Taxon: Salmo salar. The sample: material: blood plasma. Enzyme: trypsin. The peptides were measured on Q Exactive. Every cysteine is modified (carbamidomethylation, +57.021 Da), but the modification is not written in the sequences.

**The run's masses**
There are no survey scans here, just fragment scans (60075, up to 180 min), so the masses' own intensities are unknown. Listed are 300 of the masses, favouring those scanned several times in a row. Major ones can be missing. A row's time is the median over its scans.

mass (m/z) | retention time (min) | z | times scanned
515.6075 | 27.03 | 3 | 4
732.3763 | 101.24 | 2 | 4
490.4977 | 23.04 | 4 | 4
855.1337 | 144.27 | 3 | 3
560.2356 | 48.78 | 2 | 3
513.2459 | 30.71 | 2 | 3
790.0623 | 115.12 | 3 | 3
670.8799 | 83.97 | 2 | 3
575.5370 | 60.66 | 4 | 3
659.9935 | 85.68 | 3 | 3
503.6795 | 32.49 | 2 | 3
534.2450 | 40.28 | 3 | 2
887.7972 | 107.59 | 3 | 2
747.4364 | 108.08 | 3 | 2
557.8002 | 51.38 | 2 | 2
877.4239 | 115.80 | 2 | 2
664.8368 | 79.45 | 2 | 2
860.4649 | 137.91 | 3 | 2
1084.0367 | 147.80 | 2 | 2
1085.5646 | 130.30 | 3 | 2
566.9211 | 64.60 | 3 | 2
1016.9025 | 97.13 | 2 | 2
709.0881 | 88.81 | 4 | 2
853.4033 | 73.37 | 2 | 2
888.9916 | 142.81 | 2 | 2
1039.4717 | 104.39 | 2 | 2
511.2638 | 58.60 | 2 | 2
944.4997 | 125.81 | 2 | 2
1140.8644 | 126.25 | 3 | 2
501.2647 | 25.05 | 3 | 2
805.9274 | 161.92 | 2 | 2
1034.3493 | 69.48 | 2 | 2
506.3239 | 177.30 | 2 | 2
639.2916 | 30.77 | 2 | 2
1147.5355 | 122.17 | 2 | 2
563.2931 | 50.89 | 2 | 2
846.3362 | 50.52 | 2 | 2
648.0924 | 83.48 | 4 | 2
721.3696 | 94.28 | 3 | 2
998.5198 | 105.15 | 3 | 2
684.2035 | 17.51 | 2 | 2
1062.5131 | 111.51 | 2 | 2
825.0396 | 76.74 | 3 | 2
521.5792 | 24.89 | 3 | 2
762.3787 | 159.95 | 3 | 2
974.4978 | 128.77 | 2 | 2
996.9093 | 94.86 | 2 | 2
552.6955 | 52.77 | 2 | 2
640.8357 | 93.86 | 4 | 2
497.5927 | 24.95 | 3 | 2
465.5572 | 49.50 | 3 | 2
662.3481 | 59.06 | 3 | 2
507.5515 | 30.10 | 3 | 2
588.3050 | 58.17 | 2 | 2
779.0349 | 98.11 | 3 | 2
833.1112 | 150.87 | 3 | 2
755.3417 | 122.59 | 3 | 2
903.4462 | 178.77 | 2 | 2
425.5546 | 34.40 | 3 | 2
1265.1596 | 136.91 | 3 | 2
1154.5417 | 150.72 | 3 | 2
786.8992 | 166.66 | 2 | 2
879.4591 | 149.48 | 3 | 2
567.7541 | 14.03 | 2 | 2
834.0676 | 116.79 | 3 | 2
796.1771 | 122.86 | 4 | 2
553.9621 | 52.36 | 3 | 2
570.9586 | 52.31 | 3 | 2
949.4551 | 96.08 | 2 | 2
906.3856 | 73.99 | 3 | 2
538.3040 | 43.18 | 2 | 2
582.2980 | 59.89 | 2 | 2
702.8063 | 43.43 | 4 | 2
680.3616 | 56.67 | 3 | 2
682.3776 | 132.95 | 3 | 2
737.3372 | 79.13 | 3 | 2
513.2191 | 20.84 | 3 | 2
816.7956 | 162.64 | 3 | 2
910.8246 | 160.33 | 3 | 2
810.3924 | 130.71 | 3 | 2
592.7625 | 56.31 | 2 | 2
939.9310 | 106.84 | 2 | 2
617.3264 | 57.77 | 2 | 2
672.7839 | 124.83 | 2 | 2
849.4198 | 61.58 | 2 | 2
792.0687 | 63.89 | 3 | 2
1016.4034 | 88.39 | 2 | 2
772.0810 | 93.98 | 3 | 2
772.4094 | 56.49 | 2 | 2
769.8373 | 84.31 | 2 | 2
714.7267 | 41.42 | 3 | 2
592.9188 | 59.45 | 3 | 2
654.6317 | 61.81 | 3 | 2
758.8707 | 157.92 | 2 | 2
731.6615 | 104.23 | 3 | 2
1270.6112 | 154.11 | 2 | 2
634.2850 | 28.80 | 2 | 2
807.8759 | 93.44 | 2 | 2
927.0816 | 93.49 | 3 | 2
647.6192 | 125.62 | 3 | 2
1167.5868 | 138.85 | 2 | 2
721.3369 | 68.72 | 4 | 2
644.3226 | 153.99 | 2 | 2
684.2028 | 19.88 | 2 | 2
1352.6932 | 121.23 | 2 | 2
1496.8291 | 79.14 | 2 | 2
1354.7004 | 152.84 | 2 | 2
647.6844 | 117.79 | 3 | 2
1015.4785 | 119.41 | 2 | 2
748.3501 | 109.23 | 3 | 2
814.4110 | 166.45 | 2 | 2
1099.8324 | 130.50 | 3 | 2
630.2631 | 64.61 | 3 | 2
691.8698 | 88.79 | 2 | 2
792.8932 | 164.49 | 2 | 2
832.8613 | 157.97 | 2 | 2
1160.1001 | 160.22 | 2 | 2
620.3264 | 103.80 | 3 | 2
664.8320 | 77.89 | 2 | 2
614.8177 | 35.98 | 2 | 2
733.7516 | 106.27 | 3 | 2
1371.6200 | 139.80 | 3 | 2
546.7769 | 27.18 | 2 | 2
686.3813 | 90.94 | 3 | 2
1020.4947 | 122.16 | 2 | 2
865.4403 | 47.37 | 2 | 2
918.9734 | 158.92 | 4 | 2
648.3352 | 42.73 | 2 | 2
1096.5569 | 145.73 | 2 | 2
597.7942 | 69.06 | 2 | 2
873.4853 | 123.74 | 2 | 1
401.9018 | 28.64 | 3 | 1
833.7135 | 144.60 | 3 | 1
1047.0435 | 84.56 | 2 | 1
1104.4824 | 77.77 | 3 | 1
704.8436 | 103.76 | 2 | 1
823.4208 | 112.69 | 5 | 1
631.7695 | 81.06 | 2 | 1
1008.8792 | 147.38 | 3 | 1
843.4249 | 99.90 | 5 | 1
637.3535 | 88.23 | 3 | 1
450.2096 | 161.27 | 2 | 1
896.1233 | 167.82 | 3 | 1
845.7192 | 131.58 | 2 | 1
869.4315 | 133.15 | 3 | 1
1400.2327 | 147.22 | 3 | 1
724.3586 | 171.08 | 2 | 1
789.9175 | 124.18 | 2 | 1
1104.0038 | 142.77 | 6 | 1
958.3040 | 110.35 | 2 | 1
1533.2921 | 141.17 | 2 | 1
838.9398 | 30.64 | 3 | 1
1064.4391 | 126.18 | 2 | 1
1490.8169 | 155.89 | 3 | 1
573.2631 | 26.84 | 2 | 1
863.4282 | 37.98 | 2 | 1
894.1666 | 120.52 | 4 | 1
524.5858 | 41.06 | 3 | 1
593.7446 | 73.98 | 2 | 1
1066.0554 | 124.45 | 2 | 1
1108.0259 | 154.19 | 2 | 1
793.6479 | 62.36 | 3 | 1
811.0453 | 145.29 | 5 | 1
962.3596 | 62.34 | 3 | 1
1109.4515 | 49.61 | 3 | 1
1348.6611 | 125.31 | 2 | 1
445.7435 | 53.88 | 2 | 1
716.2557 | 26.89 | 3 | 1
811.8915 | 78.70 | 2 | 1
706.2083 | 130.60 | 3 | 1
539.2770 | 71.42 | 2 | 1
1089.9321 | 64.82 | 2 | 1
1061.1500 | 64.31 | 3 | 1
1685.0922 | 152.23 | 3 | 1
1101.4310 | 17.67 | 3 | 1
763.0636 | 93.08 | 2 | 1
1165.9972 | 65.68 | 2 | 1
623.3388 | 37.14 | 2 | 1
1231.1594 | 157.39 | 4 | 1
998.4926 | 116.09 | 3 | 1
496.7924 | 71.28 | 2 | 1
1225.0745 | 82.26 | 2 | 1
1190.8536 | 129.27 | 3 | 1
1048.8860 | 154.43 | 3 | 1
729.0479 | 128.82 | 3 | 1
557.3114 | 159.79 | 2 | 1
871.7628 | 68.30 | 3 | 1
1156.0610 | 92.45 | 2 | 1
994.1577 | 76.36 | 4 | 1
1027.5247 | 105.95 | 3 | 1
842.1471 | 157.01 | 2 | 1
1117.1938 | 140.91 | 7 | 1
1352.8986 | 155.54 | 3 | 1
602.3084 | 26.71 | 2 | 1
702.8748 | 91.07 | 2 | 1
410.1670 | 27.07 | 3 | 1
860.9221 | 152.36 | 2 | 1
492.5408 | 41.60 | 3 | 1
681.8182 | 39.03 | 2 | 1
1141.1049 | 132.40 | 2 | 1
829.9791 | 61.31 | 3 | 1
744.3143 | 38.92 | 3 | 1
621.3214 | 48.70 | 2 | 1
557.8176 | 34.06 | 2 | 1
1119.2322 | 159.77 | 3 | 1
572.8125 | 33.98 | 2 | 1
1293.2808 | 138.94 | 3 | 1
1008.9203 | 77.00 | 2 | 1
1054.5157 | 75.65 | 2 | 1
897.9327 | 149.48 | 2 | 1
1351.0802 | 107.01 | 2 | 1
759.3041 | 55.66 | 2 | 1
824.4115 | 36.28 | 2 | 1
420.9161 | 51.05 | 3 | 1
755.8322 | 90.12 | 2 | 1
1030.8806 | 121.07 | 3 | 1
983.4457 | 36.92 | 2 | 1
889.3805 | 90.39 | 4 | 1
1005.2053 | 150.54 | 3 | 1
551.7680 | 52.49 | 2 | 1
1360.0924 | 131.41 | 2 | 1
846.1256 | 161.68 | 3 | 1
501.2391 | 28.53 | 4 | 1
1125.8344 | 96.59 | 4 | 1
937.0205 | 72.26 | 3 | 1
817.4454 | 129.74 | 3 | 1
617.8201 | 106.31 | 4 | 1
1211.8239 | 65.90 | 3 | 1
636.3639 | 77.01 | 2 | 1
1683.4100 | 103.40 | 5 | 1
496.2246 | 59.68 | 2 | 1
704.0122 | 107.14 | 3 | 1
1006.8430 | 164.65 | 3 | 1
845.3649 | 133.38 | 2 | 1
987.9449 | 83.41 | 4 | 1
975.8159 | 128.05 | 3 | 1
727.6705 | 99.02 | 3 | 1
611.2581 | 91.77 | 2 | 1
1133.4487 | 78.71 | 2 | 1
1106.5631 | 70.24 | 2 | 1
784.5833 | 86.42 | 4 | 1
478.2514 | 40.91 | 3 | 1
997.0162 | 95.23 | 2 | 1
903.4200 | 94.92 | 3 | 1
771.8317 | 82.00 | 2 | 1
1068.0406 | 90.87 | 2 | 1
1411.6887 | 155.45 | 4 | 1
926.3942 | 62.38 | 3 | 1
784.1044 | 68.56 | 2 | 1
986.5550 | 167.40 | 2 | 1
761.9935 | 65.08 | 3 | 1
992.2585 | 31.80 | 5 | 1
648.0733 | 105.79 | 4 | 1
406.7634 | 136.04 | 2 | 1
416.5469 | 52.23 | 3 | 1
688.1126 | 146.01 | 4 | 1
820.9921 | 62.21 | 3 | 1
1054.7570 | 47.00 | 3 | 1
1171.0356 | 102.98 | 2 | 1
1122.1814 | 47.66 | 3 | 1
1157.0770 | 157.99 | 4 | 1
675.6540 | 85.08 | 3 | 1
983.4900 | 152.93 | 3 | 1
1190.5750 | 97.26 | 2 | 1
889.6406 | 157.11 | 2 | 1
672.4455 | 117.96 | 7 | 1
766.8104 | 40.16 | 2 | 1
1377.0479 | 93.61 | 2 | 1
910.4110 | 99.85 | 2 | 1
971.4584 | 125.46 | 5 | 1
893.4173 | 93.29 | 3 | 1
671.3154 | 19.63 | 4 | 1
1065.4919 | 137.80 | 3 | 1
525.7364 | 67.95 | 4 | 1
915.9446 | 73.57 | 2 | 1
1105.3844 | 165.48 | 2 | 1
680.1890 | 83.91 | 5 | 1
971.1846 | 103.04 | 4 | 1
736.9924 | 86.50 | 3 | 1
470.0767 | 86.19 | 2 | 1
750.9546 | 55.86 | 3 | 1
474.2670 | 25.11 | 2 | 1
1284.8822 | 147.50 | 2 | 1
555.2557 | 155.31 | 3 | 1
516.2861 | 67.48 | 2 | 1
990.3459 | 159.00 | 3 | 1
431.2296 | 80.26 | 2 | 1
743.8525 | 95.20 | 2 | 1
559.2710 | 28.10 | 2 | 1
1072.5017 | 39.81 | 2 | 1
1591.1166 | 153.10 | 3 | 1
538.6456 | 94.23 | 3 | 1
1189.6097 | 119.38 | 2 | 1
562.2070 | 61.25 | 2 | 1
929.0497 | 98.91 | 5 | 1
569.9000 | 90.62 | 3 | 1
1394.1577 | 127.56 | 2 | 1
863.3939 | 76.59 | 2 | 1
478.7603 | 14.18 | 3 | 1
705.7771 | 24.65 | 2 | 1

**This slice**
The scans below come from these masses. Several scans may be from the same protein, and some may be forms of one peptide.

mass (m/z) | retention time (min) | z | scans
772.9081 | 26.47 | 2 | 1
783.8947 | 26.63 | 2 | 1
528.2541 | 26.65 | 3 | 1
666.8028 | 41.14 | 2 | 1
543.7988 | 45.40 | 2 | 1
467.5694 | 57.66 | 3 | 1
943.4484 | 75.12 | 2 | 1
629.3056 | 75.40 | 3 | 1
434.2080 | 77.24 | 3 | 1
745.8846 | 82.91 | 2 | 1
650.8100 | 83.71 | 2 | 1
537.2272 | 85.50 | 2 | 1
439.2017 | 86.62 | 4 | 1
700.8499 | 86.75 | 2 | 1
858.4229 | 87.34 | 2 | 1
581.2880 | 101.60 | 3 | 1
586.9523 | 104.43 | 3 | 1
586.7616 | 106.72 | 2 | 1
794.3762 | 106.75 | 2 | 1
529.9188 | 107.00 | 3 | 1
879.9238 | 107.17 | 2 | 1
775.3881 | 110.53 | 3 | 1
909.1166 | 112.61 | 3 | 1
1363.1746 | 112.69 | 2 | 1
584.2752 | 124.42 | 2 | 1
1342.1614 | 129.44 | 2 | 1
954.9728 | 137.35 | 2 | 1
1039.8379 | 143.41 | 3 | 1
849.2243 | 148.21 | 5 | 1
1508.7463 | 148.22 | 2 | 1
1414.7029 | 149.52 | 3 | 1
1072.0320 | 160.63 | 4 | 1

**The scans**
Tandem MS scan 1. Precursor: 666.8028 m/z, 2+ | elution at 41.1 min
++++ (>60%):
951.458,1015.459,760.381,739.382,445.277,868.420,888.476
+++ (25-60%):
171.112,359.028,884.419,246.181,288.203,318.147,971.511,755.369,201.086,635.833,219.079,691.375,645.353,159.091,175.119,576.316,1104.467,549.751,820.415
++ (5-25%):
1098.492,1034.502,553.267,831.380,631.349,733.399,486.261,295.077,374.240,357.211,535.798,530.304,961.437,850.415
Call: VAM(ox)M(ox)EYMAQVK
Confidence in the match: very high, 98%
From: Apolipoprotein A-I (APOA1, B5XBH3)
Peak labels:
* 246.181 = y2 +VK
* 374.240 = y3 +Q
* 445.277 = y4 +A
* 576.316 = y5 +M
* 739.382 = y6 +Y
* 868.420 = y7 +E
* 1015.459 = y8 +M(ox)
* 171.112 = b2 +VA
* 318.147 = b3 +M(ox)
* 357.211 = y3-17
* 850.415 = y7-18
* 951.458 = y8-64
* 1098.492 = y9-64

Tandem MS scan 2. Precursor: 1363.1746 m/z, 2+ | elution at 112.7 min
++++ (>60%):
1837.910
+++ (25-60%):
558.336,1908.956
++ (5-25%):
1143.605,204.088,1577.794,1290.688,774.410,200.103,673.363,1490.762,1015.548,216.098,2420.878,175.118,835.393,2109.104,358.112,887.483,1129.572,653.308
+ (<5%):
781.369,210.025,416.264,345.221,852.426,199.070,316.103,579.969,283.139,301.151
Call: AQTTSQSLAPYSEAFGAQLTDAAAAVR
Confidence in the match: very high, 99%
From: Apolipoprotein A-I (APOA1, B5XBH3)
Peak labels:
* 175.118 = y1 +R
* 345.221 = y3 +AV
* 416.264 = y4 +A
* 558.336 = y6 +AA
* 673.363 = y7 +D
* 774.410 = y8 +T
* 887.483 = y9 +L
* 1015.548 = y10 +Q
* 1143.605 = y12 +GA
* 1290.688 = y13 +F
* 1490.762 = y15 +EA
* 1577.794 = y16 +S
* 1837.910 = y18 +PY
* 1908.956 = y19 +A
* 200.103 = b2 +AQ
* 301.151 = b3 +T
* 283.139 = b3-18
* 216.098 = internal-SQ

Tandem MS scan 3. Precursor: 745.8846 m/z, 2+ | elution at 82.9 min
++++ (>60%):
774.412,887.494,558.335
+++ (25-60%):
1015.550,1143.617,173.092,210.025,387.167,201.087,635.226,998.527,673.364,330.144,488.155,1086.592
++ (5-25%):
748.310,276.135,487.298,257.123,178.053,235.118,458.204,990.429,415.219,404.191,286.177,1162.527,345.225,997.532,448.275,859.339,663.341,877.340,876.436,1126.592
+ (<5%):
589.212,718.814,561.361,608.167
Relative to scan 2, this peptide measures about 1234.58 Da lighter. The peaks in common include scan 2's y3, y6, y7, y8, y9, y10 and y12.
Call: EAFGAQLTDAAAAVR
Confidence in the match: very high, 99%
From: Apolipoprotein A-I (APOA1, B5XBH3)
Peak labels:
* 345.225 = y3 +AVR
* 487.298 = y5 +AA
* 558.335 = y6 +A
* 673.364 = y7 +D
* 774.412 = y8 +T
* 887.494 = y9 +L
* 1015.550 = y10 +Q
* 1086.592 = y11 +A
* 1143.617 = y12 +G
* 201.087 = b2 +EA
* 998.527 = y10-17
* 1126.592 = y12-17
* 330.144 = b3-18
* 387.167 = b4-18
* 458.204 = b5-18
* 173.092 = a2
* 257.123 = internal-GAQ
* 276.135 = internal-AFG
* 404.191 = internal-FGAQ

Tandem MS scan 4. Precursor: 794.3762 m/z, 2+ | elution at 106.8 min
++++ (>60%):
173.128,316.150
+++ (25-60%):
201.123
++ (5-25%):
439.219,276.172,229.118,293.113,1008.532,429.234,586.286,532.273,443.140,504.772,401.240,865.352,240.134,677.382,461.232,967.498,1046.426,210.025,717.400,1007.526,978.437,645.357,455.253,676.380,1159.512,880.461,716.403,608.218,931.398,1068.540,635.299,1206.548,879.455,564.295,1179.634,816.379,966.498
Call: SIDLLDDTEFKEY
Confidence in the match: very high, 99%
From: Apolipoprotein A-I (APOA1, B5XBH3)
Peak labels:
* 439.219 = y3 +KEY
* 586.286 = y4 +F
* 816.379 = y6 +TE
* 931.398 = y7 +D
* 1046.426 = y8 +D
* 1159.512 = y9 +L
* 201.123 = b2 +SI
* 316.150 = b3 +D
* 429.234 = b4 +L
* 293.113 = y2-18
* 173.128 = a2
* 401.240 = a4
* 229.118 = internal-ID
* 276.172 = internal-FK

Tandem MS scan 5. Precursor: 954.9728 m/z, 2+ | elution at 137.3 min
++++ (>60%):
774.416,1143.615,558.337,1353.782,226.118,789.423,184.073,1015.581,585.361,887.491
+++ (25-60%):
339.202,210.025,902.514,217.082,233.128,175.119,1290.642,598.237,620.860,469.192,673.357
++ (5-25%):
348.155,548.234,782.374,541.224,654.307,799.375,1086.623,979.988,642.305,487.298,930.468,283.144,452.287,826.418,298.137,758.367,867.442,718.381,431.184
Against scan 3, this peptide measures about 418.18 Da heavier. The peaks in common include scan 3's y5, y6, y7, y8, y9 and y12.
Call: APYSEAFGAQLTDAAAAVR
Confidence in the match: high, 90%
From: Apolipoprotein A-I (APOA1, B5XBH3)
Peak labels:
* 175.119 = y1 +R
* 487.298 = y5
* 558.337 = y6 +A
* 673.357 = y7 +D
* 774.416 = y8 +T
* 887.491 = y9 +L
* 1143.615 = y12 +GAQ
* 548.234 = b5
* 348.155 = internal-PYS

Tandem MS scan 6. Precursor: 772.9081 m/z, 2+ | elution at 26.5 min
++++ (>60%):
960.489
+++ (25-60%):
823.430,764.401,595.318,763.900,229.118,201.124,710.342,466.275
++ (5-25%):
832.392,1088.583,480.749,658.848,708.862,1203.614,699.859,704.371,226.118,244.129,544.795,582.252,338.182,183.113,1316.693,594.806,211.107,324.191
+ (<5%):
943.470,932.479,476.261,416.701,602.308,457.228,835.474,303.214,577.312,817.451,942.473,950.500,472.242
Call: EVLDKHIDEYRK
Confidence in the match: very high, 99%
From: Apolipoprotein A-I (APOA1, B5XBH3)
Peak labels:
* 303.214 = y2 +RK
* 466.275 = y3 +Y
* 595.318 = y4 +E
* 710.342 = y5 +D
* 823.430 = y6 +I
* 960.489 = y7 +H
* 480.749 = y7(2+)
* 1088.583 = y8 +K
* 544.795 = y8(2+)
* 1203.614 = y9 +D
* 602.308 = y9(2+)
* 1316.693 = y10 +L
* 658.848 = y10(2+)
* 229.118 = b2 +EV
* 457.228 = b4 +LD
* 835.474 = b7 +KHI
* 950.500 = b8 +D
* 699.859 = b11(2+) +EYR
* 577.312 = y4-18
* 942.473 = y7-18
* 943.470 = y7-17
* 211.107 = b2-18
* 324.191 = b3-18
* 704.371 = b6-18
* 817.451 = b7-18
* 932.479 = b8-18
* 201.124 = a2
* 763.900 = p-18(2+)
* 244.129 = internal-DK
* 764.401 = p-18(2+) isotope

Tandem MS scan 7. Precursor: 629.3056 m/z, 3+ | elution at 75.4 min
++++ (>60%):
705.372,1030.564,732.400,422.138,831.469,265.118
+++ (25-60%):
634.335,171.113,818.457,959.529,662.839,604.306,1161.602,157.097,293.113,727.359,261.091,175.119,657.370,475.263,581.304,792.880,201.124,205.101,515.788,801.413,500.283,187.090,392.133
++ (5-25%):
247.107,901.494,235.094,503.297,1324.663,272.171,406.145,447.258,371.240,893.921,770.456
Call: VAMMEYMAQVKETAQR
Confidence in the match: very high, 99%
From: Apolipoprotein A-I (APOA1, B5XBH3)
Peak labels:
* 175.119 = y1 +R
* 475.263 = y4 +TAQ
* 604.306 = y5 +E
* 732.400 = y6 +K
* 831.469 = y7 +V
* 959.529 = y8 +Q
* 1030.564 = y9 +A
* 515.788 = y9(2+)
* 1161.602 = y10 +M
* 581.304 = y10(2+)
* 1324.663 = y11 +Y
* 662.839 = y11(2+)
* 727.359 = y12(2+) +E
* 792.880 = y13(2+) +M
* 893.921 = y15(2+) +AM
* 171.113 = b2 +VA
* 261.091 = internal-ME
* 265.118 = internal-EY-28
* 293.113 = internal-EY
* 392.133 = internal-MME

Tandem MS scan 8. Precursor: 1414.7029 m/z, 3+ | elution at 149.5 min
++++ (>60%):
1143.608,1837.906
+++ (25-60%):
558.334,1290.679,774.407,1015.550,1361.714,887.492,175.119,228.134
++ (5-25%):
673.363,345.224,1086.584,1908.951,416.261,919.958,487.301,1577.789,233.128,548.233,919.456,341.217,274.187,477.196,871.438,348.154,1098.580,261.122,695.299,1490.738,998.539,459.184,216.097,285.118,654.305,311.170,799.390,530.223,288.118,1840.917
Relative to scan 2, the neutral mass is about 1516.75 Da heavier. Shared peaks include scan 2's y8, y9, y10, y12, y13, y16, y18 and y19.
Call: VQLSQSLDNLQQYAQTTSQSLAPYSEAFGAQLTDAAAAVR
Confidence in the match: very high, 99%
From: Apolipoprotein A-I (APOA1, B5XBH3)
Peak labels:
* 175.119 = y1 +R
* 274.187 = y2 +V
* 345.224 = y3 +A
* 416.261 = y4 +A
* 487.301 = y5 +A
* 558.334 = y6 +A
* 673.363 = y7 +D
* 774.407 = y8 +T
* 887.492 = y9 +L
* 1015.550 = y10 +Q
* 1086.584 = y11 +A
* 1143.608 = y12 +G
* 1290.679 = y13 +F
* 1361.714 = y14 +A
* 1577.789 = y16 +SE
* 1837.906 = y18 +PY
* 919.456 = y18(2+)
* 1908.951 = y19 +A
* 228.134 = b2 +VQ
* 341.217 = b3 +L
* 1098.580 = b10
* 216.097 = internal-SQ
* 233.128 = internal-PY-28
* 261.122 = internal-PY
* 288.118 = internal-SEA
* 348.154 = internal-PYS
* 477.196 = internal-PYSE
* 548.233 = internal-PYSEA
* 695.299 = internal-PYSEAF
* 919.958 = y18(2+) isotope

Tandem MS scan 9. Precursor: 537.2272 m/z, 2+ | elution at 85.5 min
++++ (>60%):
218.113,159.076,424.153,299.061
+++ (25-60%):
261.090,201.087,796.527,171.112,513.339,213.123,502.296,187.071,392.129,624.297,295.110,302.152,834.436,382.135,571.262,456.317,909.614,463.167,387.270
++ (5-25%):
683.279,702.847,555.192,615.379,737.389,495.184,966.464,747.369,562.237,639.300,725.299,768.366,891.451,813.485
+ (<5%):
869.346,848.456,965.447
Call: VAMMEYMAQ
Confidence in the match: very high, 99%
From: Apolipoprotein A-I (APOA1, B5XBH3)
Peak labels:
* 218.113 = y2 +AQ
* 171.112 = b2 +VA
* 302.152 = b3 +M
* 562.237 = b5 +ME
* 725.299 = b6 +Y
* 201.087 = y2-17
* 392.129 = internal-MME
* 424.153 = internal-MEY
* 463.167 = internal-AMME
* 555.192 = internal-MMEY

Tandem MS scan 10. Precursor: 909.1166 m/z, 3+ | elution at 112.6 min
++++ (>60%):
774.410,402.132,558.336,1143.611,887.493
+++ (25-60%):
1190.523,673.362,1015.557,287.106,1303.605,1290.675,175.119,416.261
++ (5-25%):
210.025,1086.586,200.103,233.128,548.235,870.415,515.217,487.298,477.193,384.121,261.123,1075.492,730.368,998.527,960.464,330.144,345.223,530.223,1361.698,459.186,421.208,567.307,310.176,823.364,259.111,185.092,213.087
The same neutral mass as scan 2, at another charge and at about the same time. Recurring here: that scan's y4, y6, y7, y8, y9, y10, y12 and y13.
Call: AQTTSQSLAPYSEAFGAQLTDAAAAVR
Confidence in the match: very high, 98%
From: Apolipoprotein A-I (APOA1, B5XBH3)
Peak labels:
* 175.119 = y1 +R
* 345.223 = y3 +AV
* 416.261 = y4 +A
* 487.298 = y5 +A
* 558.336 = y6 +A
* 673.362 = y7 +D
* 774.410 = y8 +T
* 887.493 = y9 +L
* 1015.557 = y10 +Q
* 1086.586 = y11 +A
* 1143.611 = y12 +G
* 1290.675 = y13 +F
* 200.103 = b2 +AQ
* 998.527 = y10-17
* 233.128 = internal-PY-28
* 261.123 = internal-PY
* 548.235 = internal-PYSEA

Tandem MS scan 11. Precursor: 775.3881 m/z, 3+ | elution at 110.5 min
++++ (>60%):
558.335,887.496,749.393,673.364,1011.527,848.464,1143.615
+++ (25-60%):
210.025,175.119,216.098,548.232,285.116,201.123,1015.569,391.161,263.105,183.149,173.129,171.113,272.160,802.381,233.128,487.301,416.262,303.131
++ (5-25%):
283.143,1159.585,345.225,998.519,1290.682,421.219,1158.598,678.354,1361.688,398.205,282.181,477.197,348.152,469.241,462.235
Against scan 10, this peptide measures about 401.19 Da lighter. Recurring here: that scan's y3, y4, y5, y6, y7, y9, y12 and y13.
Call: SQSLAPYSEAFGAQLTDAAAAVR
Confidence in the match: very high, 99%
From: Apolipoprotein A-I (APOA1, B5XBH3)
Peak labels:
* 175.119 = y1 +R
* 345.225 = y3 +AV
* 416.262 = y4 +A
* 487.301 = y5 +A
* 558.335 = y6 +A
* 673.364 = y7 +D
* 887.496 = y9 +LT
* 1143.615 = y12 +GAQ
* 1290.682 = y13 +F
* 1011.527 = y20(2+)
* 216.098 = b2 +SQ
* 303.131 = b3 +S
* 398.205 = b4-18
* 469.241 = b5-18
* 171.113 = internal-AV
* 173.129 = internal-SL-28
* 201.123 = internal-SL
* 272.160 = internal-SLA
* 282.181 = internal-LAP
* 477.197 = internal-PYSE

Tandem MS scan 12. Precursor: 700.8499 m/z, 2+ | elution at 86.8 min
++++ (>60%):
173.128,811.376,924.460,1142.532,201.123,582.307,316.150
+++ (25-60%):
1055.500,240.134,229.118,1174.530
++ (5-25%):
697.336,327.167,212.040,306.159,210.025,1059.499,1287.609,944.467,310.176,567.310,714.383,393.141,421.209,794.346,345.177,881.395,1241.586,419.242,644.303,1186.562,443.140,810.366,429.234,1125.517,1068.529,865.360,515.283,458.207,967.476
Call: LLDDTEFKEYK
Confidence in the match: high, 90%
From: Apolipoprotein A-I (APOA1, B5XBH3)
Peak labels:
* 310.176 = y2 +YK
* 567.310 = y4 +KE
* 714.383 = y5 +F
* 944.467 = y7 +TE
* 1059.499 = y8 +D
* 1174.530 = y9 +D
* 1287.609 = y10 +L
* 644.303 = y10(2+)
* 421.209 = y3-18

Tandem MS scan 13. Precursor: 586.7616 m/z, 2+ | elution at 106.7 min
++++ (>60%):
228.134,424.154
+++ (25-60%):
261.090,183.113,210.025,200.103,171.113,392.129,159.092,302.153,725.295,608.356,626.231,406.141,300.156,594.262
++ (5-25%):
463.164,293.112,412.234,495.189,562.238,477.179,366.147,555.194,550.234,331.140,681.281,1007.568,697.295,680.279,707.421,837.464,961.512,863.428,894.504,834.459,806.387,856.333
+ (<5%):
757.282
Against scan 9, this peptide measures about 99.07 Da heavier. Recurring here: scan 9's b2, b3, b5 and b6.
Call: VAMMEYMAQV
Confidence in the match: very high, 99%
From: Apolipoprotein A-I (APOA1, B5XBH3)
Peak labels:
* 171.113 = b2 +VA
* 302.153 = b3 +M
* 562.238 = b5 +ME
* 725.295 = b6 +Y
* 856.333 = b7 +M
* 228.134 = y2-18
* 300.156 = y3-17
* 594.262 = y5-17

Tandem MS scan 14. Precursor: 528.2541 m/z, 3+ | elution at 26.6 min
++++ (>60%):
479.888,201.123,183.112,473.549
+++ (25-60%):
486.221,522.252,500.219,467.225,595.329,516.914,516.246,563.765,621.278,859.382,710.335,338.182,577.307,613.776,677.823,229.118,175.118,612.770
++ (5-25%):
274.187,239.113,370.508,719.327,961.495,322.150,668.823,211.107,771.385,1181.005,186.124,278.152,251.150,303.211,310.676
Call: EVLDKHIDEYRK, carrying a calcium ion in place of two protons (+37.947 Da) at an undetermined site
Confidence in the match: low, 40%
Lower-ranked matches: other, low, 60%
From: Apolipoprotein A-I (APOA1, B5XBH3), if the peptide is right
Peak labels:
* 303.211 = y2 +RK
* 563.765 = y8(2+)
* 621.278 = y9(2+) +D
* 677.823 = y10(2+) +L
* 229.118 = b2 +EV
* 577.307 = y4-18
* 612.770 = y9-17(2+)
* 668.823 = y10-18(2+)
* 211.107 = b2-18
* 201.123 = a2
* 522.252 = p-18(3+)

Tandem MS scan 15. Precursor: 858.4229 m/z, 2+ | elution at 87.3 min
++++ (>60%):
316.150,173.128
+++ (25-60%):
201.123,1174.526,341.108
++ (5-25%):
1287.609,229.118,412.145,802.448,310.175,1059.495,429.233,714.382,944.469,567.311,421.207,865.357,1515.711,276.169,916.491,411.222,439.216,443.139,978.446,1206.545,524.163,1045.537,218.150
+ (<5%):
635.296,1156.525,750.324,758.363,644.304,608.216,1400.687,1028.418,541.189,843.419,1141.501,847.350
Relative to scan 4, this peptide measures about 128.09 Da heavier. Recurring here: that scan's b2, b3 and b4. Shifted by that mass: that scan's y3 to 567.311 (y4 here), y4 to 714.382 (y5 here), y6 to 944.469 (y7 here), y7 to 1059.495 (y8 here), y8 to 1174.526 (y9 here).
Call: SIDLLDDTEFKEYK
Confidence in the match: very high, 99%
From: Apolipoprotein A-I (APOA1, B5XBH3)
Peak labels:
* 310.175 = y2 +YK
* 439.216 = y3 +E
* 567.311 = y4 +K
* 714.382 = y5 +F
* 843.419 = y6 +E
* 944.469 = y7 +T
* 1059.495 = y8 +D
* 1174.526 = y9 +D
* 1287.609 = y10 +L
* 644.304 = y10(2+)
* 1400.687 = y11 +L
* 1515.711 = y12 +D
* 758.363 = y12(2+)
* 201.123 = b2 +SI
* 316.150 = b3 +D
* 429.233 = b4 +L
* 421.207 = y3-18
* 635.296 = y10-18(2+)
* 411.222 = b4-18
* 173.128 = a2
* 229.118 = internal-ID
* 276.169 = internal-FK

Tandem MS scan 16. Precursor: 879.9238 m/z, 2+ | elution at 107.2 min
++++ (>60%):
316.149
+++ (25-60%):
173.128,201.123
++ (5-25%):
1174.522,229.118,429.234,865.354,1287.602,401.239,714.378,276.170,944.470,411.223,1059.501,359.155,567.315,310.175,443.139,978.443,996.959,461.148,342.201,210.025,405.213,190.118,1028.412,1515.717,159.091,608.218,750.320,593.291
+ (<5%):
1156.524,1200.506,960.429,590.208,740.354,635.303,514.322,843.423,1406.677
Call: no peptide assigned

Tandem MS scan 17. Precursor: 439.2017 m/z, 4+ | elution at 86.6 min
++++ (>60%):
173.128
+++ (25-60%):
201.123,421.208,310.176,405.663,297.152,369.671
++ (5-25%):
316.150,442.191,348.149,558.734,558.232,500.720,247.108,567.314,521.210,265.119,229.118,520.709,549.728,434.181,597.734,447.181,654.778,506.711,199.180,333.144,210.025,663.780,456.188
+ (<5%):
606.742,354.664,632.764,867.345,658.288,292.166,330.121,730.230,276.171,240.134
Call: SIDLLDDTEFKEYK plus a calcium ion in place of two protons (+37.947 Da), site not determined
Confidence in the match: low, 40%
Lower-ranked matches: other, low, 60%
From: Apolipoprotein A-I (APOA1, B5XBH3), if the peptide is right
Peak labels:
* 310.176 = y2 +YK
* 567.314 = y4 +KE
* 606.742 = y9(2+)
* 201.123 = b2 +SI
* 316.150 = b3 +D
* 658.288 = b11(2+)
* 292.166 = y2-18
* 421.208 = y3-18
* 597.734 = y9-18(2+)
* 173.128 = a2
* 229.118 = internal-ID
* 276.171 = internal-FK

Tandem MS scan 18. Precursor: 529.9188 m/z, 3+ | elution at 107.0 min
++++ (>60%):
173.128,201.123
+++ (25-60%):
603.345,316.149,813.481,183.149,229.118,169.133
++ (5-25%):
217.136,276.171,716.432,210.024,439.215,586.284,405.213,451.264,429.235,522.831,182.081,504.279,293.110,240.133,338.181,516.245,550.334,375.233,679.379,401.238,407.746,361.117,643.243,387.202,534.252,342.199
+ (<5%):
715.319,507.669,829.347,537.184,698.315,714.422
Same neutral mass as scan 4, in a different charge state and at about the same time. Recurring here: that scan's b2, b3, b4, y3 and y4.
Call: SIDLLDDTEFKEY
Confidence in the match: very high, 99%
From: Apolipoprotein A-I (APOA1, B5XBH3)
Peak labels:
* 182.081 = y1 +Y
* 439.215 = y3 +KE
* 586.284 = y4 +F
* 715.319 = y5 +E
* 201.123 = b2 +SI
* 316.149 = b3 +D
* 429.235 = b4 +L
* 293.110 = y2-18
* 173.128 = a2
* 401.238 = a4
* 342.199 = internal-IDL
* 387.202 = internal-EFK-18
* 405.213 = internal-EFK
* 534.252 = internal-EFKE

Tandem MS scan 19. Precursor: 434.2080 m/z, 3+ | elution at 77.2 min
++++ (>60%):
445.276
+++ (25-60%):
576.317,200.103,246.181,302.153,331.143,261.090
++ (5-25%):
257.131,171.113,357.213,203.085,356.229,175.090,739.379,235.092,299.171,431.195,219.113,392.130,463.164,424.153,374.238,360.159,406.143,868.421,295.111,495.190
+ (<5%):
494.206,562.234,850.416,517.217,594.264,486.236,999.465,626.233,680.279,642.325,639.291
Against scan 1, this peptide measures about 31.99 Da lighter. Shared peaks include that scan's b2, y2, y3, y4, y5, y6 and y7.
Call: VAMMEYMAQVK
Confidence in the match: very high, 99%
From: Apolipoprotein A-I (APOA1, B5XBH3)
Peak labels:
* 246.181 = y2 +VK
* 374.238 = y3 +Q
* 445.276 = y4 +A
* 576.317 = y5 +M
* 739.379 = y6 +Y
* 868.421 = y7 +E
* 999.465 = y8 +M
* 171.113 = b2 +VA
* 302.153 = b3 +M
* 562.234 = b5 +ME
* 356.229 = y3-18
* 357.213 = y3-17
* 850.416 = y7-18
* 175.090 = internal-AM-28
* 200.103 = internal-AQ
* 203.085 = internal-AM
* 261.090 = internal-ME
* 295.111 = internal-YM
* 299.171 = internal-AQV
* 331.143 = internal-MAQ
* 392.130 = internal-MME
* 406.143 = internal-MEY-18
* 424.153 = internal-MEY
* 463.164 = internal-AMME
* 494.206 = internal-YMAQ
* 495.190 = internal-EYMA

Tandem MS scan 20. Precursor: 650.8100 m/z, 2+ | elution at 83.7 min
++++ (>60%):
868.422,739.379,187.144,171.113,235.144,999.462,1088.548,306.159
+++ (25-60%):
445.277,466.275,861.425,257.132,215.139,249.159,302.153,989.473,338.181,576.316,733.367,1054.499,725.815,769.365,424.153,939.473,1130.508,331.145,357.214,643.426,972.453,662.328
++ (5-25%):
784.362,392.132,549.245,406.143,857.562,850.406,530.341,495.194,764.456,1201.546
The same neutral mass as scan 19, at another charge, but 6 min later. Shared peaks include scan 19's b2, b3, y4, y5, y6, y7 and y8.
Call: VAMMEYMAQVK
Confidence in the match: very high, 99%
From: Apolipoprotein A-I (APOA1, B5XBH3)
Peak labels:
* 445.277 = y4
* 576.316 = y5 +M
* 739.379 = y6 +Y
* 868.422 = y7 +E
* 999.462 = y8 +M
* 1130.508 = y9 +M
* 1201.546 = y10 +A
* 171.113 = b2 +VA
* 302.153 = b3 +M
* 357.214 = y3-17
* 850.406 = y7-18
* 331.145 = internal-MAQ
* 392.132 = internal-MME
* 406.143 = internal-MEY-18
* 424.153 = internal-MEY
* 495.194 = internal-EYMA

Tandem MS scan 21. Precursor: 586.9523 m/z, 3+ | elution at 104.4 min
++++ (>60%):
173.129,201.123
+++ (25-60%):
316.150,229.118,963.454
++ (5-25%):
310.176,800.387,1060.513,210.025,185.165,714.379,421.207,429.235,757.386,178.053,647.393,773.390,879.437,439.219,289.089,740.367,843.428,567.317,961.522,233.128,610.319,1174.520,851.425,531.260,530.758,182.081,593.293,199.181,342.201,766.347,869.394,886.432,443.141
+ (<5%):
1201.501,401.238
Relative to scan 15, this peptide measures about 43.00 Da heavier. Shared peaks include that scan's b2, b3, b4, y2 and y3. Moved by the same mass: scan 15's y4 to 610.319, y5 to 757.386, y6 to 886.432.
Call: SIDLLDDTEFK(carb)EYK
Confidence in the match: high, 90%
From: Apolipoprotein A-I (APOA1, B5XBH3)
Peak labels:
* 310.176 = y2 +YK
* 439.219 = y3 +E
* 610.319 = y4 +K(carb)
* 757.386 = y5 +F
* 886.432 = y6 +E
* 201.123 = b2 +SI
* 316.150 = b3 +D
* 429.235 = b4 +L
* 421.207 = y3-18
* 593.293 = y4-17
* 740.367 = y5-17
* 173.129 = a2
* 401.238 = a4
* 229.118 = internal-ID
* 342.201 = internal-IDL

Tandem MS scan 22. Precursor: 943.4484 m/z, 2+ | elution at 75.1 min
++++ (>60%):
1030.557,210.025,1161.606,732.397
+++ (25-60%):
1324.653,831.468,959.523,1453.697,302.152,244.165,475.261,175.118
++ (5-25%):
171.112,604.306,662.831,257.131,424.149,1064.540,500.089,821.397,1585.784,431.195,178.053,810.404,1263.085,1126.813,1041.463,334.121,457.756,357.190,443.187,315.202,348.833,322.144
The same neutral mass as scan 7, in a different charge state and at about the same time. Recurring here: scan 7's y5, y6, y7, y8, y9, y10, y11 and y11(2+).
Call: VAMMEYMAQVKETAQR
Confidence in the match: very high, 99%
From: Apolipoprotein A-I (APOA1, B5XBH3)
Peak labels:
* 175.118 = y1 +R
* 475.261 = y4 +TAQ
* 604.306 = y5 +E
* 732.397 = y6 +K
* 831.468 = y7 +V
* 959.523 = y8 +Q
* 1030.557 = y9 +A
* 1161.606 = y10 +M
* 1324.653 = y11 +Y
* 662.831 = y11(2+)
* 1453.697 = y12 +E
* 171.112 = b2 +VA
* 302.152 = b3 +M
* 357.190 = y3-17
* 424.149 = internal-MEY

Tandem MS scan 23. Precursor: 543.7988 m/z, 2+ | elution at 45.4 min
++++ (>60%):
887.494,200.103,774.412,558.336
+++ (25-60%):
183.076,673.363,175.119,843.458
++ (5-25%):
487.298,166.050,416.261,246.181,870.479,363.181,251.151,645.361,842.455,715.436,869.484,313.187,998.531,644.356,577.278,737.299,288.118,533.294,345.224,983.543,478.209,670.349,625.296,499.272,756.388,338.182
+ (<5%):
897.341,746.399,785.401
Against scan 3, the neutral mass is about 404.17 Da lighter. The peaks in common include that scan's y3, y5, y6, y7, y8 and y9.
Call: AQLTDAAAAVR
Confidence in the match: very high, 99%
From: Apolipoprotein A-I (APOA1, B5XBH3)
Peak labels:
* 175.119 = y1 +R
* 345.224 = y3 +AV
* 416.261 = y4 +A
* 487.298 = y5 +A
* 558.336 = y6 +A
* 673.363 = y7 +D
* 774.412 = y8 +T
* 887.494 = y9 +L
* 200.103 = b2 +AQ
* 313.187 = b3 +L
* 869.484 = y9-18
* 998.531 = y10-17
* 499.272 = y10-18(2+)
* 183.076 = b2-17
* 288.118 = internal-TDA

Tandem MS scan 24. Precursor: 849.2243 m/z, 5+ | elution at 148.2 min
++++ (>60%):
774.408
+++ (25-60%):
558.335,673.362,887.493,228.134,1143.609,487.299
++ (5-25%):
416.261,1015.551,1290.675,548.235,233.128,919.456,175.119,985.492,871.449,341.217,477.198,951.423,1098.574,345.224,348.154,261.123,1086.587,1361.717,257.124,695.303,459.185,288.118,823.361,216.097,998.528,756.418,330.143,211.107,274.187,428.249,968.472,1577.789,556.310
Same neutral mass as scan 8, at another charge. Recurring here: scan 8's y9, y10, y11, y12, y13, y14, y16 and y18(2+).
Call: VQLSQSLDNLQQYAQTTSQSLAPYSEAFGAQLTDAAAAVR
Confidence in the match: very high, 99%
From: Apolipoprotein A-I (APOA1, B5XBH3)
Peak labels:
* 175.119 = y1 +R
* 274.187 = y2 +V
* 345.224 = y3 +A
* 416.261 = y4 +A
* 487.299 = y5 +A
* 558.335 = y6 +A
* 673.362 = y7 +D
* 774.408 = y8 +T
* 887.493 = y9 +L
* 1015.551 = y10 +Q
* 1086.587 = y11 +A
* 1143.609 = y12 +G
* 1290.675 = y13 +F
* 1361.717 = y14 +A
* 1577.789 = y16 +SE
* 919.456 = y18(2+) +PY
* 228.134 = b2 +VQ
* 341.217 = b3 +L
* 428.249 = b4 +S
* 556.310 = b5 +Q
* 756.418 = b7 +SL
* 871.449 = b8 +D
* 985.492 = b9 +N
* 1098.574 = b10 +L
* 998.528 = y10-17
* 211.107 = b2-17
* 968.472 = b9-17
* 216.097 = internal-SQ
* 233.128 = internal-PY-28
* 257.124 = internal-QQ
* 261.123 = internal-PY
* 288.118 = internal-SEA
* 330.143 = internal-PYS-18
* 348.154 = internal-PYS
* 477.198 = internal-PYSE
* 548.235 = internal-PYSEA
* 695.303 = internal-PYSEAF

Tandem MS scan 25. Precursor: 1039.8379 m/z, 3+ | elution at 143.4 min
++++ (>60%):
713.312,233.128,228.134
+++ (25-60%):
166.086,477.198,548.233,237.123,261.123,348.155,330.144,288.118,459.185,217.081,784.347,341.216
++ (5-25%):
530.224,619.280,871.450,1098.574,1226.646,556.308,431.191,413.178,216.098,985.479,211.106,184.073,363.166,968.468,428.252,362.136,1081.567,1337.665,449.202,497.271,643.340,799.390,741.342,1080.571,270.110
Against scan 24, this peptide measures about 1124.59 Da lighter. The peaks in common include that scan's b2, b3, b4, b5, b8 and b10. Moved by the same mass: scan 24's y13 to 166.086 (y1 here), y14 to 237.123 (y2 here).
Call: VQLSQSLDNLQQYAQTTSQSLAPYSEAF
Confidence in the match: high, 90%
From: Apolipoprotein A-I (APOA1, B5XBH3)
Peak labels:
* 166.086 = y1 +F
* 237.123 = y2 +A
* 713.312 = y6
* 784.347 = y7 +A
* 228.134 = b2 +VQ
* 341.216 = b3 +L
* 428.252 = b4 +S
* 556.308 = b5 +Q
* 643.340 = b6 +S
* 871.450 = b8 +LD
* 1098.574 = b10 +NL
* 1226.646 = b11 +Q
* 348.155 = y3-18
* 211.106 = b2-17
* 968.468 = b9-17
* 1080.571 = b10-18
* 1337.665 = b12-17
* 216.098 = internal-SQ
* 217.081 = internal-SE
* 233.128 = internal-PY-28
* 261.123 = internal-PY
* 270.110 = internal-SEA-18
* 288.118 = internal-SEA
* 363.166 = internal-QYA
* 477.198 = internal-PYSE
* 548.233 = internal-PYSEA
* 1081.567 = b10-18 isotope

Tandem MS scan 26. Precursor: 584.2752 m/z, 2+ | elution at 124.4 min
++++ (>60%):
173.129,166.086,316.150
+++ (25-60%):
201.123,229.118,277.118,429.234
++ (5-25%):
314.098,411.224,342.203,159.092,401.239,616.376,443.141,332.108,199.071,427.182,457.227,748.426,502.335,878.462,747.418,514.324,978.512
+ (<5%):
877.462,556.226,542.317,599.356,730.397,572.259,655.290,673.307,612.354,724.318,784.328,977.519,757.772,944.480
Relative to scan 18, this peptide measures about 420.20 Da lighter. Shared peaks include scan 18's b2, b3 and b4. Moved by the same mass: scan 18's y4 to 166.086 (y1 here).
Call: SIDLLDDTEF
Confidence in the match: very high, 98%
From: Apolipoprotein A-I (APOA1, B5XBH3)
Peak labels:
* 166.086 = y1 +F
* 201.123 = b2 +SI
* 316.150 = b3 +D
* 429.234 = b4 +L
* 542.317 = b5 +L
* 277.118 = y2-18
* 411.224 = b4-18
* 173.129 = a2
* 401.239 = a4
* 514.324 = a5
* 229.118 = internal-ID
* 314.098 = internal-DDT-18
* 332.108 = internal-DDT
* 342.203 = internal-IDL
* 457.227 = internal-DLLD

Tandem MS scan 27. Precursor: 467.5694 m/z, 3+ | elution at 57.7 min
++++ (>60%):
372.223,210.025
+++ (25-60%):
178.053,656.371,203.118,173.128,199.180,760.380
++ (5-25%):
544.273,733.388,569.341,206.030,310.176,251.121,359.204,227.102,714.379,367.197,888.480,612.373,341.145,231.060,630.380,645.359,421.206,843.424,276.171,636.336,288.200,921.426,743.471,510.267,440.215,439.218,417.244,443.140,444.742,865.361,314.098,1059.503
Same neutral mass as scan 12, in a different charge state, but 29 min earlier. The peaks in common include scan 12's y2, y5 and y8.
Call: LLDDTEFKEYK
Confidence in the match: high, 90%
From: Apolipoprotein A-I (APOA1, B5XBH3)
Peak labels:
* 310.176 = y2 +YK
* 439.218 = y3 +E
* 714.379 = y5 +FK
* 843.424 = y6 +E
* 1059.503 = y8 +DT
* 421.206 = y3-18
* 199.180 = a2

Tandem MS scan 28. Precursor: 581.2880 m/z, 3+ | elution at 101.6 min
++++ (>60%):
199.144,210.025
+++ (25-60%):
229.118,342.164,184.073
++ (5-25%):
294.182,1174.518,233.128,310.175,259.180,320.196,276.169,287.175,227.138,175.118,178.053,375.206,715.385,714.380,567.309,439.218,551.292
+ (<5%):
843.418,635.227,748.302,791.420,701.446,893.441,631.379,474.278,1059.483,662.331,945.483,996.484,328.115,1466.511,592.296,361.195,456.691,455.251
Against scan 15, this peptide measures about 26.01 Da heavier. Recurring here: scan 15's y2, y3, y4, y5, y6, y8 and y9. Shifted by that mass: that scan's b2 to 227.138, b3 to 342.164, b4 to 455.251.
Call: (+26)-SIDLLDDTEFKEYK
Confidence in the match: high, 85%
Lower-ranked matches: other, very low, 15%
From: Apolipoprotein A-I (APOA1, B5XBH3)
Peak labels:
* 310.175 = y2 +YK
* 439.218 = y3 +E
* 567.309 = y4 +K
* 714.380 = y5 +F
* 843.418 = y6 +E
* 1059.483 = y8 +DT
* 1174.518 = y9 +D
* 227.138 = b2 +(+26)-SI
* 342.164 = b3 +D
* 455.251 = b4 +L
* 199.144 = a2

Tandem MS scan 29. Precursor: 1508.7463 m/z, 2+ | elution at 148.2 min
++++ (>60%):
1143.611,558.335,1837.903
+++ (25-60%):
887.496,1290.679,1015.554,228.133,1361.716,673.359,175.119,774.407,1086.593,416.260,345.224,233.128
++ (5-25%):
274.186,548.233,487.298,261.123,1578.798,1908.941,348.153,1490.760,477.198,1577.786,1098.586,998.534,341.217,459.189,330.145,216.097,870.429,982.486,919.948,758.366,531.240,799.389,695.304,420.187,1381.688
Compared with scan 2, this peptide measures about 291.14 Da heavier. Recurring here: scan 2's y9, y10, y12, y13, y15, y16, y18 and y19.
Call: QYAQTTSQSLAPYSEAFGAQLTDAAAAVR
Confidence in the match: high, 90%
From: Apolipoprotein A-I (APOA1, B5XBH3)
Peak labels:
* 175.119 = y1 +R
* 274.186 = y2 +V
* 345.224 = y3 +A
* 416.260 = y4 +A
* 487.298 = y5 +A
* 558.335 = y6 +A
* 673.359 = y7 +D
* 774.407 = y8 +T
* 887.496 = y9 +L
* 1015.554 = y10 +Q
* 1086.593 = y11 +A
* 1143.611 = y12 +G
* 1290.679 = y13 +F
* 1361.716 = y14 +A
* 1490.760 = y15 +E
* 1577.786 = y16 +S
* 1837.903 = y18 +PY
* 1908.941 = y19 +A
* 998.534 = y10-17
* 216.097 = internal-SQ
* 233.128 = internal-PY-28
* 261.123 = internal-PY
* 330.145 = internal-PYS-18
* 348.153 = internal-PYS
* 477.198 = internal-PYSE
* 548.233 = internal-PYSEA
* 695.304 = internal-PYSEAF
* 1578.798 = y16 isotope

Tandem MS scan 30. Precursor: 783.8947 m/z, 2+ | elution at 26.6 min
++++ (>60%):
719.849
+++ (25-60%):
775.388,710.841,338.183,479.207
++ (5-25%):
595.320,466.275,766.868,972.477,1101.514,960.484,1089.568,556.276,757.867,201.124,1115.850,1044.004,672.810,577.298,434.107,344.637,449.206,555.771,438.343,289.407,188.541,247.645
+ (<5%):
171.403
Call: EVLDKHIDEYRK and a sodium ion in place of a proton (+21.982 Da), position not fixed by the fragments
Confidence in the match: low, 40%
Lower-ranked matches: other, low, 60%
From: Apolipoprotein A-I (APOA1, B5XBH3), if the peptide is right
Peak labels:
* 466.275 = y3 +YRK
* 595.320 = y4 +E
* 960.484 = y7 +HID
* 479.207 = b4
* 972.477 = b8
* 1101.514 = b9 +E
* 710.841 = b11(2+) +YR
* 577.298 = y4-18
* 775.388 = p-17(2+)

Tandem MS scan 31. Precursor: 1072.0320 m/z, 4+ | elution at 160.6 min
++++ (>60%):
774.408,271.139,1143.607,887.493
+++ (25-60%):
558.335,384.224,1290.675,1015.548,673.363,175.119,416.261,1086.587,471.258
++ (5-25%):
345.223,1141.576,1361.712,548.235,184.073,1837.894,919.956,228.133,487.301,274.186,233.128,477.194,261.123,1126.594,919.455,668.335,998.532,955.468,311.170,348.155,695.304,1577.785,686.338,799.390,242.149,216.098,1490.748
Against scan 8, the neutral mass is about 43.01 Da heavier. Recurring here: scan 8's y10, y11, y12, y13, y14, y16, y18 and y18(2+). Shifted by that mass: that scan's b2 to 271.139, b3 to 384.224, b10 to 1141.576.
Call: (carb)-VQLSQSLDNLQQYAQTTSQSLAPYSEAFGAQLTDAAAAVR
Confidence in the match: high, 85%
Lower-ranked matches: other, very low, 15%
From: Apolipoprotein A-I (APOA1, B5XBH3)
Peak labels:
* 175.119 = y1 +R
* 274.186 = y2 +V
* 345.223 = y3 +A
* 416.261 = y4 +A
* 487.301 = y5 +A
* 558.335 = y6 +A
* 673.363 = y7 +D
* 774.408 = y8 +T
* 887.493 = y9 +L
* 1015.548 = y10 +Q
* 1086.587 = y11 +A
* 1143.607 = y12 +G
* 1290.675 = y13 +F
* 1361.712 = y14 +A
* 1490.748 = y15 +E
* 1577.785 = y16 +S
* 1837.894 = y18 +PY
* 919.455 = y18(2+)
* 271.139 = b2 +(carb)-VQ
* 384.224 = b3 +L
* 471.258 = b4 +S
* 686.338 = b6 +QS
* 1141.576 = b10
* 998.532 = y10-17
* 668.335 = b6-18
* 216.098 = internal-SQ
* 228.133 = internal-NL
* 233.128 = internal-PY-28
* 242.149 = internal-QL
* 261.123 = internal-PY
* 348.155 = internal-PYS
* 477.194 = internal-PYSE
* 548.235 = internal-PYSEA
* 695.304 = internal-PYSEAF
* 919.956 = y18(2+) isotope

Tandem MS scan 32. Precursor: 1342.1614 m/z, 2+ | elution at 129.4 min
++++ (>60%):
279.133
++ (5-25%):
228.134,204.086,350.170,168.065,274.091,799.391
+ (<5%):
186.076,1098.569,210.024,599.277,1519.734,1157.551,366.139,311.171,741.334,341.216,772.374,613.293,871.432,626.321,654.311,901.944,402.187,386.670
Against scan 25, the neutral mass is about 434.18 Da lighter. Shared peaks include that scan's b2, b3 and b10. Moved by the same mass: that scan's y6 to 279.133 (y2 here), y7 to 350.170 (y3 here).
Call: VQLSQSLDNLQQYAQTTSQSLAPY
Confidence in the match: low, 60%
Lower-ranked matches: other, low, 40%
From: Apolipoprotein A-I (APOA1, B5XBH3), if the peptide is right
Peak labels:
* 279.133 = y2 +PY
* 350.170 = y3 +A
* 228.134 = b2 +VQ
* 341.216 = b3 +L
* 1098.569 = b10

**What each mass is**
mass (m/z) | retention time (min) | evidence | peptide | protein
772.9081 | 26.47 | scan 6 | EVLDKHIDEYRK | APOA1
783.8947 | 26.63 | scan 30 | EVLDKHIDEYRK with a sodium ion in place of a proton (+21.982 Da) (unlocalised) (only a guess) | APOA1, if the peptide is right
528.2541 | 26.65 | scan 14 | EVLDKHIDEYRK, carrying a calcium ion in place of two protons (+37.947 Da) at an undetermined site (only a guess) | APOA1, if the peptide is right
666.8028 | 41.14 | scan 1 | VAM(ox)M(ox)EYMAQVK | APOA1
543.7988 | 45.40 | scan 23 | AQLTDAAAAVR | APOA1
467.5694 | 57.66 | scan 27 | LLDDTEFKEYK | APOA1
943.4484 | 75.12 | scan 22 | VAMMEYMAQVKETAQR | APOA1
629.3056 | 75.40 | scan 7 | VAMMEYMAQVKETAQR | APOA1
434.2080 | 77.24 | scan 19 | VAMMEYMAQVK | APOA1
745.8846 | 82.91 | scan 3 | EAFGAQLTDAAAAVR | APOA1
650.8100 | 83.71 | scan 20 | VAMMEYMAQVK | APOA1
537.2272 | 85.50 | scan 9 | VAMMEYMAQ | APOA1
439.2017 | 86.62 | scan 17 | SIDLLDDTEFKEYK plus a calcium ion in place of two protons (+37.947 Da), site not determined (only a guess) | APOA1, if the peptide is right
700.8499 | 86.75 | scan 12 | LLDDTEFKEYK | APOA1
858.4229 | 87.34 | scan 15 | SIDLLDDTEFKEYK | APOA1
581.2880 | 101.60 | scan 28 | (+26)-SIDLLDDTEFKEYK | APOA1
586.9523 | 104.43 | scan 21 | SIDLLDDTEFK(carb)EYK | APOA1
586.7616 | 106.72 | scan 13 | VAMMEYMAQV | APOA1
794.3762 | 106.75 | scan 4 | SIDLLDDTEFKEY | APOA1
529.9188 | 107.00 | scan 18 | SIDLLDDTEFKEY | APOA1
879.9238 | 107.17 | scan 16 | unknown | -
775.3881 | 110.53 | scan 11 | SQSLAPYSEAFGAQLTDAAAAVR | APOA1
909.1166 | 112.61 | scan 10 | AQTTSQSLAPYSEAFGAQLTDAAAAVR | APOA1
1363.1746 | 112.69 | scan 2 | AQTTSQSLAPYSEAFGAQLTDAAAAVR | APOA1
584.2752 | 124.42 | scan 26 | SIDLLDDTEF | APOA1
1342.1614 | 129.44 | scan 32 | VQLSQSLDNLQQYAQTTSQSLAPY (uncertain) | APOA1, if the peptide is right
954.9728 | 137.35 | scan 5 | APYSEAFGAQLTDAAAAVR | APOA1
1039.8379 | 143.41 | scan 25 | VQLSQSLDNLQQYAQTTSQSLAPYSEAF | APOA1
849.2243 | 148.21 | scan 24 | VQLSQSLDNLQQYAQTTSQSLAPYSEAFGAQLTDAAAAVR | APOA1
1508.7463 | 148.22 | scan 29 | QYAQTTSQSLAPYSEAFGAQLTDAAAAVR | APOA1
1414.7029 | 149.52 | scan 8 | VQLSQSLDNLQQYAQTTSQSLAPYSEAFGAQLTDAAAAVR | APOA1
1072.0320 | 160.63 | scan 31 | (carb)-VQLSQSLDNLQQYAQTTSQSLAPYSEAFGAQLTDAAAAVR | APOA1

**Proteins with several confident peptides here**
- Scans 1, 2, 3, 4, 5, 6, 7, 8, 9, 10, 11, 12, 13, 15, 18, 19, 20, 21, 22, 23, 24, 25, 26, 27, 28, 29 and 31: 17 peptides of Apolipoprotein A-I (APOA1, B5XBH3). These scans cover residues 34-103 and 126-137 of its 262 residues. Scans 14, 17, 30 and 32 may belong here too.